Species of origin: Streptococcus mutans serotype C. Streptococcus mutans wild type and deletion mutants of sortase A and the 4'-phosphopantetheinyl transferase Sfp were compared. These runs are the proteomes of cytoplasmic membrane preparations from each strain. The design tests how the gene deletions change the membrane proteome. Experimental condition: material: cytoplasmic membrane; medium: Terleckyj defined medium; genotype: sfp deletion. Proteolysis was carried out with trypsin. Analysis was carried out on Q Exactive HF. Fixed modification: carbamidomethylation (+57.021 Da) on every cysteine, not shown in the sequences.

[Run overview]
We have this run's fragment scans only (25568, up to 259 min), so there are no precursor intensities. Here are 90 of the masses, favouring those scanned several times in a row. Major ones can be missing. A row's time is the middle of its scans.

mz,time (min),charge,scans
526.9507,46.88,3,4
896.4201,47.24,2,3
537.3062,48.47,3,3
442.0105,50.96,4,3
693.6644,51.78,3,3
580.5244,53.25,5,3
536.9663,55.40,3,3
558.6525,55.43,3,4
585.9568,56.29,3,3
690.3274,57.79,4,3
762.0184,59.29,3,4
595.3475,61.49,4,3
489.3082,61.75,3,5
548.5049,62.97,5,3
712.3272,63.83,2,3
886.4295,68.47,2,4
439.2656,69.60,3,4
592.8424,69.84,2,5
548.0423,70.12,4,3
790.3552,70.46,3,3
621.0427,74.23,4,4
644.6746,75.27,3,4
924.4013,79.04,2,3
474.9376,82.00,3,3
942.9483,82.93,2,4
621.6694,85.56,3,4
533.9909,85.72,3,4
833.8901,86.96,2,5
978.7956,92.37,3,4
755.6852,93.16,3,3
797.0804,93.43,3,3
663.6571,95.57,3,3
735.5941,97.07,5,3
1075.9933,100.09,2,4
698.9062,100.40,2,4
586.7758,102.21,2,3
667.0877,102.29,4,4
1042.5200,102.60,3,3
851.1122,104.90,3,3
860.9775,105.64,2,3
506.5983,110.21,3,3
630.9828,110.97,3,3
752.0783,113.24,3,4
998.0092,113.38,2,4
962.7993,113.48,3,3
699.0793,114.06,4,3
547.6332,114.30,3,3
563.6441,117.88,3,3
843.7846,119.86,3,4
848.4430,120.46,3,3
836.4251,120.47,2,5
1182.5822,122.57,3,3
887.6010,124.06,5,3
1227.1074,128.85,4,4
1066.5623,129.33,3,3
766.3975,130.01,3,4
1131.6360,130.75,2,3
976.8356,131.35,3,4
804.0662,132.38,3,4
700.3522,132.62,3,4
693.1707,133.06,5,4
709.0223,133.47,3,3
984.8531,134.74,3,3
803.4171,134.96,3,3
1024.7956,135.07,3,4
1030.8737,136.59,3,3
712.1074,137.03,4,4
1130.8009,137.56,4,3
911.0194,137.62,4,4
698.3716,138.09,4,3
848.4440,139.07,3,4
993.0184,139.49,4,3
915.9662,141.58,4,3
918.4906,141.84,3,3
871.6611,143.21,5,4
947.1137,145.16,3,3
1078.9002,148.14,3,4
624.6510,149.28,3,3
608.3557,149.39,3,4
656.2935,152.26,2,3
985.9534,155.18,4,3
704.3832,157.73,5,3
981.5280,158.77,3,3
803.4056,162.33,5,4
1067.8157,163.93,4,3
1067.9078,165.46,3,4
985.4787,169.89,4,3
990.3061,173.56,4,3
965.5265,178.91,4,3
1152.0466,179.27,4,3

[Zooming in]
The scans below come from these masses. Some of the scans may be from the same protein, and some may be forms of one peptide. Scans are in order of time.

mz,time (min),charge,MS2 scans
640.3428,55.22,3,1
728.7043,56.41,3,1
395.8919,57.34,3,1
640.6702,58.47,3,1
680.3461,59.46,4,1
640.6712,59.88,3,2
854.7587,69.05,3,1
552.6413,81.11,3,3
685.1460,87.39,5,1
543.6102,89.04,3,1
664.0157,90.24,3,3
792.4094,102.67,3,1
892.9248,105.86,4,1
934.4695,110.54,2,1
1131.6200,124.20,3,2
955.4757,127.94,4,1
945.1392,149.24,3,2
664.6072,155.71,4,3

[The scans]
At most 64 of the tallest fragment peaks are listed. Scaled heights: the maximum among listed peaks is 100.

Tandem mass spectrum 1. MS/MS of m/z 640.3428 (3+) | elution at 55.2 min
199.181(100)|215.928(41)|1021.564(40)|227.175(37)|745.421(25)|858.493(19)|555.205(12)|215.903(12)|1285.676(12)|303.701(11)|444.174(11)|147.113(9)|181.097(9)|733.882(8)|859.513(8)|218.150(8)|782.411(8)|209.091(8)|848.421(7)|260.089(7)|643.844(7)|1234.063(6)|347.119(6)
Interpreted peaks: 147.11 (y(1)), 218.15 (y(2)), 745.42 (y(7)), 858.49 (y(8)), 1021.56 (y(9)), 733.88 (y(14)^2+), 782.41 (y(15)^2+), 227.18 (b(2)), 199.18 (a(2)), 260.09 (internal SGD), 347.12 (internal SSGD), 444.17 (internal PSSGD)
Candidates, best first:
- LIEPSSGDVYINGKDIAK	0.90

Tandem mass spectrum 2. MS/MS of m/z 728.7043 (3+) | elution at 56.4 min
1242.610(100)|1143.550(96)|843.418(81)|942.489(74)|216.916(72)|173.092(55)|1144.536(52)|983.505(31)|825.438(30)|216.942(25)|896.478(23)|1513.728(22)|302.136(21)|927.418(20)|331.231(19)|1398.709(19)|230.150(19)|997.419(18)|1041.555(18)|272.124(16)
Interpreted peaks: 331.23 (y(3)), 825.44 (y(7)), 896.48 (y(8)), 983.51 (y(9)), 1143.55 (y(10)), 1242.61 (y(11)), 1398.71 (y(13)), 1513.73 (y(14)), 230.15 (b(2)), 843.42 (b(9)), 942.49 (b(10)), 1041.56 (b(11)), 173.09 (internal TA), 272.12 (internal AEA), 302.14 (internal TAE)
Candidates, best first:
- KTAEAGLDGVVCSAHEVEAIK	0.99

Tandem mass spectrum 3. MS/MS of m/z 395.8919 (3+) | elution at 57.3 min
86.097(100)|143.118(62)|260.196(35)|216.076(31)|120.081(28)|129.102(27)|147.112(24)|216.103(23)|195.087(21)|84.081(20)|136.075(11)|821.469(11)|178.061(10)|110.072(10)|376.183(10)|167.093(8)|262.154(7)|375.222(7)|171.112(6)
Interpreted peaks: 147.11 (y(1)), 260.20 (y(2)), 375.22 (y(3)), 821.47 (y(7)), 171.11 (b(2)), 129.10 (y(1)-H2O), 143.12 (a(2)), 167.09 (internal GH-CO), 195.09 (internal GH), 376.18 (internal FLD), 84.08 (imm. K-NH3), 86.10 (imm. L/I), 110.07 (imm. H), 120.08 (imm. F)
Candidates, best first:
- GLGHSVFLDLK	0.99

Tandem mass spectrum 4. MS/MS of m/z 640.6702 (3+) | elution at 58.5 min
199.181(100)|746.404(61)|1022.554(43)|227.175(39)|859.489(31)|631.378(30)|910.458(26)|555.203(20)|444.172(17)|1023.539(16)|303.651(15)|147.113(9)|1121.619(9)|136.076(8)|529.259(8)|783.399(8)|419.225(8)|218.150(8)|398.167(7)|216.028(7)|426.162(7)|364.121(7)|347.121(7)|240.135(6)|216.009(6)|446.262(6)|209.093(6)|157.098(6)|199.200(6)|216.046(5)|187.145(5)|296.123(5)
Compared with scan 1, this peptide measures about 0.98 Da heavier. Recurring here: that scan's b(2), y(1) and y(2). Shifted by that mass: that scan's y(7) to 746.40, y(8) to 859.49, y(9) to 1022.55.
Interpreted peaks: 147.11 (y(1)), 218.15 (y(2)), 446.26 (y(4)), 631.38 (y(6)), 746.40 (y(7)), 859.49 (y(8)), 1022.55 (y(9)), 1121.62 (y(10)), 227.18 (b(2)), 199.18 (a(2)), 347.12 (internal SSGD), 444.17 (internal PSSGD), 136.08 (imm. Y)
Candidates, best first:
- LIEPSSGDVYIN[+0.9840]GKDIAK	0.99

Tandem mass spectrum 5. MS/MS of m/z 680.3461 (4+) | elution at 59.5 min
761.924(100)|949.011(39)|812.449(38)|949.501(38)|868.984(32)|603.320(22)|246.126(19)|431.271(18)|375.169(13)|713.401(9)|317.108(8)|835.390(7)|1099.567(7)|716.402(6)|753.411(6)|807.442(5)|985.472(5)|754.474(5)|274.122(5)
Interpreted peaks: 431.27 (y(3)), 603.32 (y(5)), 716.40 (y(6)), 713.40 (y(14)^2+), 761.92 (y(15)^2+), 812.45 (y(16)^2+), 868.98 (y(17)^2+), 949.01 (y(18)^2+), 753.41 (y(15)-NH3^2+), 246.13 (internal CL-CO), 274.12 (internal CL), 317.11 (internal SND), 375.17 (internal CLT)
Candidates, best first:
- SATSNDFVCLTPGIRPAGSAIGDQKR	0.90

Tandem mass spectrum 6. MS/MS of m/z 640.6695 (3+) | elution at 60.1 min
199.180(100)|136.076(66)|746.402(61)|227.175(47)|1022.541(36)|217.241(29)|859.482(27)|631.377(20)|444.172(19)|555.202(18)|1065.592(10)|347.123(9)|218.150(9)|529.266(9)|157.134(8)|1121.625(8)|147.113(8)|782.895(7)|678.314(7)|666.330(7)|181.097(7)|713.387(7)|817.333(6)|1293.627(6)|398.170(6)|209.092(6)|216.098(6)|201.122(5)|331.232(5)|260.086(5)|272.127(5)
Same precursor as scan 4, but 2 min later. Recurring here: that scan's b(2), y(1), y(2), y(6), y(7), y(8), y(9) and y(10).
Interpreted peaks: 147.11 (y(1)), 218.15 (y(2)), 331.23 (y(3)), 631.38 (y(6)), 746.40 (y(7)), 859.48 (y(8)), 1022.54 (y(9)), 1121.63 (y(10)), 782.90 (y(15)^2+), 227.18 (b(2)), 201.12 (y(2)-NH3), 199.18 (a(2)), 260.09 (internal SGD), 444.17 (internal PSSGD), 136.08 (imm. Y)
Candidates, best first:
- LIEPSSGDVYIN[+0.9840]GKDIAK	0.99

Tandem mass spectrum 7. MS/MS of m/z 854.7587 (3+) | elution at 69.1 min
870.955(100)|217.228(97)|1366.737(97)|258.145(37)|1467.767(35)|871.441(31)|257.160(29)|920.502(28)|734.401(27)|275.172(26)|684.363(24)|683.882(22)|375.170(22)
Compared with scan 5, this peptide measures about 156.10 Da lighter. Shifted by that mass, divided by the ion's charge: that scan's y(3) to 275.17 (y(2) here), y(15)^2+ to 683.88 (y(14)^2+ here), y(16)^2+ to 734.40 (y(15)^2+ here), y(18)^2+ to 870.96 (y(17)^2+ here).
Interpreted peaks: 275.17 (y(2)), 1366.74 (y(14)), 683.88 (y(14)^2+), 1467.77 (y(15)), 734.40 (y(15)^2+), 870.96 (y(17)^2+), 920.50 (y(18)^2+), 257.16 (y(2)-H2O), 258.15 (y(2)-NH3), 375.17 (internal CLT)
Candidates, best first:
- SATSNDFVCLTPGIRPAGSAIGDQK	0.60

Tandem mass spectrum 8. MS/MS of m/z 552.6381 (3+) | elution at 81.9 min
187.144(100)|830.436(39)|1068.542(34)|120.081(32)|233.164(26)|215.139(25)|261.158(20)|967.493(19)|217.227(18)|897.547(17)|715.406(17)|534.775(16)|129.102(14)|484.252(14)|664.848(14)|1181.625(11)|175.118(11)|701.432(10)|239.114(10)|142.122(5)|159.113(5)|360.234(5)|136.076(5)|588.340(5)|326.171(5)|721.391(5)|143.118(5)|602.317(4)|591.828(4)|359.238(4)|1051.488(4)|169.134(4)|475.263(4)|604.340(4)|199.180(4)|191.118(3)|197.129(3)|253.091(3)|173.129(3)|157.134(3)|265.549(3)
Interpreted peaks: 175.12 (y(1)), 359.24 (y(3)), 602.32 (y(5)), 715.41 (y(6)), 830.44 (y(7)), 967.49 (y(8)), 484.25 (y(8)^2+), 1068.54 (y(9)), 534.78 (y(9)^2+), 1181.63 (y(10)), 664.85 (y(11)^2+), 721.39 (y(12)^2+), 215.14 (b(2)), 197.13 (b(2)-H2O), 187.14 (a(2)), 233.16 (internal IF-CO), 239.11 (internal TH), 253.09 (internal HD), 261.16 (internal IF), 120.08 (imm. F)
Candidates, best first:
- TIIFITHDLNEALR	0.90

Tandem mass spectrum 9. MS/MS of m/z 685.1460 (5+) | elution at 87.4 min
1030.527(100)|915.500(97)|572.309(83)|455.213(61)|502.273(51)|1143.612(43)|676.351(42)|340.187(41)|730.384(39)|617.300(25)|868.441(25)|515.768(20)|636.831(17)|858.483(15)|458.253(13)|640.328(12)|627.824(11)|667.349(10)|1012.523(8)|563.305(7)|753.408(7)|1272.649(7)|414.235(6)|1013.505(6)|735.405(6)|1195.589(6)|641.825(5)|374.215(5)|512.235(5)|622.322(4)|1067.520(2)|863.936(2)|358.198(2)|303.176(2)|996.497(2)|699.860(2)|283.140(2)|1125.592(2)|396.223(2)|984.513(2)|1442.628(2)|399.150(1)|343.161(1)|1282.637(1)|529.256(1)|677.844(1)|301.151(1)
Interpreted peaks: 1013.51 (y(19)^2+), 1282.64 (b(12)), 641.83 (b(12)^2+), 1030.53 (b(20)^2+), 1143.61 (b(22)^2+), 730.38 (b(6)-H2O), 343.16 (internal VEN)
Candidates, best first:
- DKKNYVGVSSFGIGGTNVHVILESDLSVENDK with an M+1 precursor	0.30
- DKKNYVGVSSFGIGGTNVHVILESDLSVEN[+0.9840]DK	0.15

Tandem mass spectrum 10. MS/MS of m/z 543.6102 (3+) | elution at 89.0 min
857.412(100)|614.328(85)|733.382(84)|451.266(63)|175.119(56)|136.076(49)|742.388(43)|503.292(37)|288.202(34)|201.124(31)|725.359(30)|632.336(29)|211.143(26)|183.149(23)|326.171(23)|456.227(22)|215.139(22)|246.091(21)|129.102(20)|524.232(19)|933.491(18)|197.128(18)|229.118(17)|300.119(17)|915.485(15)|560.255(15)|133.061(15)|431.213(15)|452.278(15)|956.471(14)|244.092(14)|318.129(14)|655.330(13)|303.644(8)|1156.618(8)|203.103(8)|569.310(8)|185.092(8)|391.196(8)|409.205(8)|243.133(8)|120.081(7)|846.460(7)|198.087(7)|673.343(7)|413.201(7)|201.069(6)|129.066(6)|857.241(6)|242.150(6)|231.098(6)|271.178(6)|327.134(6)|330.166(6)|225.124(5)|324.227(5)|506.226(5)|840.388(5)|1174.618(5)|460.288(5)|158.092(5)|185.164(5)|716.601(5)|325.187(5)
Interpreted peaks: 175.12 (y(1)), 288.20 (y(2)), 451.27 (y(3)), 614.33 (y(4)), 742.39 (y(5)), 857.41 (y(6)), 243.13 (b(2)), 560.26 (b(5)), 673.34 (b(6)), 158.09 (y(1)-NH3), 271.18 (y(2)-NH3), 725.36 (y(5)-NH3), 840.39 (y(6)-NH3), 225.12 (b(2)-H2O), 326.17 (b(3)-H2O), 655.33 (b(6)-H2O), 215.14 (a(2)), 185.09 (internal TT-H2O), 201.12 (internal DL-CO), 203.10 (internal TT), 229.12 (internal DL), 244.09 (internal DQ), 300.12 (internal TTD-H2O), 318.13 (internal TTD), 327.13 (internal YY), 330.17 (internal TDL), 431.21 (internal LTTD), 506.23 (internal VDQY), 136.08 (imm. Y)
Candidates, best first:
- ELTTDLVDQYYIR	0.99
Apparently also in the isolation window: MNPLIQSLTESQLR, 3+, precursor 543.96. Ions: 246.09 (b(2)), 456.23 (b(4)), 503.29 (y(4)), 569.31 (b(5)), 632.34 (y(5)), 733.38 (y(6))

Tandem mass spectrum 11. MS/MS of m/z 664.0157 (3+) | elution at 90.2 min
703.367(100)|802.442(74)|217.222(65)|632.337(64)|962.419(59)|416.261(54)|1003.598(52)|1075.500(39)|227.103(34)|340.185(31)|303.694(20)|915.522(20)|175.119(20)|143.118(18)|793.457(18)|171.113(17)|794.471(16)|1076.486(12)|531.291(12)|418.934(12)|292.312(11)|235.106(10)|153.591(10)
Interpreted peaks: 175.12 (y(1)), 416.26 (y(4)), 531.29 (y(5)), 632.34 (y(6)), 703.37 (y(7)), 802.44 (y(8)), 915.52 (y(9)), 962.42 (b(8)), 1075.50 (b(9)), 235.11 (a(2)), 143.12 (internal VA-CO), 171.11 (internal VA)
Candidates, best first:
- DFKNDNLDILVATDVAAR	0.90

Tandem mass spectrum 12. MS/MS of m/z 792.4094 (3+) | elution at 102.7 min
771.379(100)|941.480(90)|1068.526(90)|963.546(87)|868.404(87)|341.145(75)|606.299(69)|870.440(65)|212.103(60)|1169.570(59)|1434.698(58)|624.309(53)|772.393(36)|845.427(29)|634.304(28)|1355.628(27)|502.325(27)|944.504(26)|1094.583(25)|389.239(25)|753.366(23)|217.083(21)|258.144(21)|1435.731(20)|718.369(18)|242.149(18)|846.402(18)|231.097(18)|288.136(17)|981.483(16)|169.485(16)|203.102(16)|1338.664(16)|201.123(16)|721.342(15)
Interpreted peaks: 389.24 (y(3)), 502.33 (y(4)), 963.55 (y(8)), 1094.58 (y(9)), 624.31 (b(6)), 771.38 (b(7)), 870.44 (b(8)), 941.48 (b(9)), 258.14 (y(2)-H2O), 606.30 (b(6)-H2O), 753.37 (b(7)-H2O), 201.12 (internal SI), 212.10 (internal PN), 242.15 (internal LQ), 341.15 (internal PNE)
Candidates, best first:
- HGQSITFVAPNEMGYLQIIEK	0.90
Apparently also in the isolation window: TEWTSIFSGLDSDK, 2+, precursor 793.37. Ions: 231.10 (b(2)), 634.30 (y(6)), 868.40 (y(8)), 981.48 (y(9)), 1169.57 (y(11))

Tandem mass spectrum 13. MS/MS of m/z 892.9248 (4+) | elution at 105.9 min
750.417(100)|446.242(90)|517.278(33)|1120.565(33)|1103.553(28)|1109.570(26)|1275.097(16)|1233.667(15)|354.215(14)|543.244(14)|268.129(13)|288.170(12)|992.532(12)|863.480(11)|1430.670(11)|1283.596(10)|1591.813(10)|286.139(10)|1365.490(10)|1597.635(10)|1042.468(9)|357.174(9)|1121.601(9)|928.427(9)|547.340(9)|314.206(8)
Interpreted peaks: none made
Candidates, best first: none found

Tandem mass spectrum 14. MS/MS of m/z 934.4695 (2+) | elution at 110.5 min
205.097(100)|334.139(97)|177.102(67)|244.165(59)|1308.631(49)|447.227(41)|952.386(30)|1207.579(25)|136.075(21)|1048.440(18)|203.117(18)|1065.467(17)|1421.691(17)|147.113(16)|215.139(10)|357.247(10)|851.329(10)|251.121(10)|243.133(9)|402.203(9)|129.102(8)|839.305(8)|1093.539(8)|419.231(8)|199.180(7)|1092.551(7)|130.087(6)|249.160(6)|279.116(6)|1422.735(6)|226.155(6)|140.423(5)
Interpreted peaks: 147.11 (y(1)), 244.17 (y(2)), 357.25 (y(3)), 1092.55 (y(9)), 1207.58 (y(10)), 1308.63 (y(11)), 205.10 (b(2)), 334.14 (b(3)), 447.23 (b(4)), 129.10 (y(1)-H2O), 130.09 (y(1)-NH3), 226.16 (y(2)-H2O), 177.10 (a(2)), 419.23 (a(4)), 215.14 (internal IT), 243.13 (internal EL), 136.08 (imm. Y)
Candidates, best first:
- GFELITDYTDENLLPK	0.99

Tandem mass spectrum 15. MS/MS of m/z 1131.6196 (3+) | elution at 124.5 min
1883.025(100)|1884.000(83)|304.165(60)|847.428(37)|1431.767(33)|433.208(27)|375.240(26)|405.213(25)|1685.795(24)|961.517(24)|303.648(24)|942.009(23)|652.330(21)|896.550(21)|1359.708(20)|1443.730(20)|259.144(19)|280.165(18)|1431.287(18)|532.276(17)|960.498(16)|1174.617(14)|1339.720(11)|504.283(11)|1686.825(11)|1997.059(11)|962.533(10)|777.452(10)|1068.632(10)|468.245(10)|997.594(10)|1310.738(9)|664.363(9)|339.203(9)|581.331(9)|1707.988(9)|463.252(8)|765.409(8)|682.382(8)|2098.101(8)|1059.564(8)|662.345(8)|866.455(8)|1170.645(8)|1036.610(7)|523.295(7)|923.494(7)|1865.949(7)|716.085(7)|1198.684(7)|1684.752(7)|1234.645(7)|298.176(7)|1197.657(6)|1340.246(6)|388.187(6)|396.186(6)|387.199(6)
Interpreted peaks: 463.25 (y(5)), 662.35 (y(7)), 847.43 (y(9)), 960.50 (y(10)), 1059.56 (y(11)), 1174.62 (y(12)), 1359.71 (y(14)), 1883.03 (y(19)), 942.01 (y(19)^2+), 1431.29 (y(28)^2+), 304.17 (b(3)), 532.28 (b(5)), 387.20 (y(8)-NH3^2+), 504.28 (a(5)), 280.17 (internal SPI-H2O), 298.18 (internal SPI), 339.20 (internal PIQ), 433.21 (internal GFVE), 468.25 (internal PIQE), 581.33 (internal PIQEL), 652.33 (internal PSPIQE)
Candidates, best first:
- VGFVEPSPIQELTIPLALEGKDVIGQAQTGTGK	0.90

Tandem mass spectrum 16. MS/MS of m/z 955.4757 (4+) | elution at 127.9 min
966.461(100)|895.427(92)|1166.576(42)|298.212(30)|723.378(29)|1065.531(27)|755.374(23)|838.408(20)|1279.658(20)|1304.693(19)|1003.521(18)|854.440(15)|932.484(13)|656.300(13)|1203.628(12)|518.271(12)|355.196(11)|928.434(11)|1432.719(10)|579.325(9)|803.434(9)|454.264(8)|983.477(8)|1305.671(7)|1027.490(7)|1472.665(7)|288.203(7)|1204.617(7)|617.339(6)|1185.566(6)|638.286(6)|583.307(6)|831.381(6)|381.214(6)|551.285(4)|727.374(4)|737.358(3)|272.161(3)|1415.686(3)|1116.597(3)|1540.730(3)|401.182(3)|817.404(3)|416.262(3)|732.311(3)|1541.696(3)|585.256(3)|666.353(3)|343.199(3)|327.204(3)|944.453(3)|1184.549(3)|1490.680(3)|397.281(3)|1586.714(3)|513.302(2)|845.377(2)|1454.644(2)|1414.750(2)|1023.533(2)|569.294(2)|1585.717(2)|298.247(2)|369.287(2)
Interpreted peaks: 381.21 (y(3)), 518.27 (y(4)), 617.34 (y(5)), 803.43 (y(7)), 932.48 (y(8)), 1003.52 (y(9)), 1116.60 (y(10)), 1203.63 (y(11)), 1304.69 (y(12)), 1432.72 (y(13)), 1540.73 (y(27)^2+), 1027.49 (y(27)^3+), 298.21 (b(3)), 397.28 (b(4)), 1414.75 (y(13)-H2O), 1185.57 (b(21)-NH3^2+), 369.29 (a(4)), 272.16 (internal AVT), 343.20 (internal TQL)
Candidates, best first:
- LIAVTQLTSTSEEQMHDFQNIQTSLAESVVHYAK	0.90

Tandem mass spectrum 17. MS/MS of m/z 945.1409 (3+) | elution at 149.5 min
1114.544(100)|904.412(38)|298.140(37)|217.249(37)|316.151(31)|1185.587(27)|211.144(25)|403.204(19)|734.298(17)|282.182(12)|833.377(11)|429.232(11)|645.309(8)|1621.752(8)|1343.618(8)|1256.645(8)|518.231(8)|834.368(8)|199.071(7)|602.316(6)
Interpreted peaks: 403.20 (y(3)), 518.23 (y(4)), 734.30 (y(6)), 833.38 (y(7)), 904.41 (y(8)), 1114.54 (y(10)), 1185.59 (y(11)), 1256.65 (y(12)), 1621.75 (y(15)), 316.15 (b(3)), 429.23 (b(4)), 645.31 (b(6)), 199.07 (b(2)-H2O), 298.14 (b(3)-H2O), 211.14 (internal PL), 282.18 (internal API), 602.32 (internal PLIYD)
Candidates, best first:
- DTVITDIMPLIYDSAAPIAVTDDNNR	0.90

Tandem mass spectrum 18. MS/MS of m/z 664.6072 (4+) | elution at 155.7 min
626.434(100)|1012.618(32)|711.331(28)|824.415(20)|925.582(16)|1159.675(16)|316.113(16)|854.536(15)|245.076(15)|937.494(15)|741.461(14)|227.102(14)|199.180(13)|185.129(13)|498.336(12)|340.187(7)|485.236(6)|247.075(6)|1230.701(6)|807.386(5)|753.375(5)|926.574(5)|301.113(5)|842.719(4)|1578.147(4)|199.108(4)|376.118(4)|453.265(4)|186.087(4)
Interpreted peaks: 626.43 (y(5)), 741.46 (y(6)), 854.54 (y(7)), 925.58 (y(8)), 1012.62 (y(9)), 1159.68 (y(10)), 185.13 (b(2)), 485.24 (b(5)), 711.33 (b(7)), 824.42 (b(8)), 937.49 (b(9)), 807.39 (b(8)-NH3), 186.09 (internal AN), 199.11 (internal PE-CO), 227.10 (internal PE), 245.08 (internal DE), 247.08 (internal MD), 301.11 (internal AND), 316.11 (internal DEA), 340.19 (internal PEI), 376.12 (internal MDE)
Candidates, best first:
- ALANDPEILLMDEAFSALDPLIRK	0.99

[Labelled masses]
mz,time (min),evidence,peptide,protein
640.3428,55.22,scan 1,LIEPSSGDVYINGKDIAK,Quaternary amine transport ATP-binding protein (A0AAX1K3U8)
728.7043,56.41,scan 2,KTAEAGLDGVVCSAHEVEAIK,pyrF
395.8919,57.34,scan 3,GLGHSVFLDLK,pyrF
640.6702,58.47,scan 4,LIEPSSGDVYIN[+0.9840]GKDIAK,Quaternary amine transport ATP-binding protein (A0AAX1K3U8)
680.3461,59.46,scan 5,SATSNDFVCLTPGIRPAGSAIGDQKR,pyrF
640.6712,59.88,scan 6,LIEPSSGDVYIN[+0.9840]GKDIAK,Quaternary amine transport ATP-binding protein (A0AAX1K3U8)
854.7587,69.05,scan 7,SATSNDFVCLTPGIRPAGSAIGDQK (uncertain),"pyrF, if the peptide is right"
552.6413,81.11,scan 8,TIIFITHDLNEALR,Quaternary amine transport ATP-binding protein (A0AAX1K3U8)
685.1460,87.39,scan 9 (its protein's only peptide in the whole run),DKKNYVGVSSFGIGGTNVHVILESDLSVENDK with an M+1 precursor (only a guess),"PKs and AMP-binding domain-containing protein (A0A4Y5R1F7), if the peptide is right (rests on one peptide)"
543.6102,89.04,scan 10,ELTTDLVDQYYIR,cshA
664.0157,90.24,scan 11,DFKNDNLDILVATDVAAR,cshA
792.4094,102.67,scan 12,HGQSITFVAPNEMGYLQIIEK,cshA
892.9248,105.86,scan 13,not assigned,-
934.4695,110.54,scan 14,GFELITDYTDENLLPK,dutA
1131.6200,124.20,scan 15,VGFVEPSPIQELTIPLALEGKDVIGQAQTGTGK,cshA
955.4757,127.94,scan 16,LIAVTQLTSTSEEQMHDFQNIQTSLAESVVHYAK,pyrF
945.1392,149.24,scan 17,DTVITDIMPLIYDSAAPIAVTDDNNR,Quaternary amine transport ATP-binding protein (A0AAX1K3U8)
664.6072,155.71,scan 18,ALANDPEILLMDEAFSALDPLIRK,Quaternary amine transport ATP-binding protein (A0AAX1K3U8)

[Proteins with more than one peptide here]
- Scans 1, 4, 6, 8, 17 and 18: 4 peptides of Quaternary amine transport ATP-binding protein (IGS65_002935, A0AAX1K3U8). These scans cover residues 76-93, 177-200, 216-229 and 349-374 of its 402 residues.
- Scans 2, 3, 5 and 16: 4 peptides of Orotidine 5'-phosphate decarboxylase (pyrF, Q8DTV1). These scans cover residues 53-63 and 110-190 of its 230 residues. Scan 7 may belong here too.
- Scans 10, 11, 12 and 15: 4 peptides of DEAD-box ATP-dependent RNA helicase CshA (cshA, A0AAX1K0W5). These scans cover residues 19-51, 208-220, 284-301 and 336-356 of its 517 residues.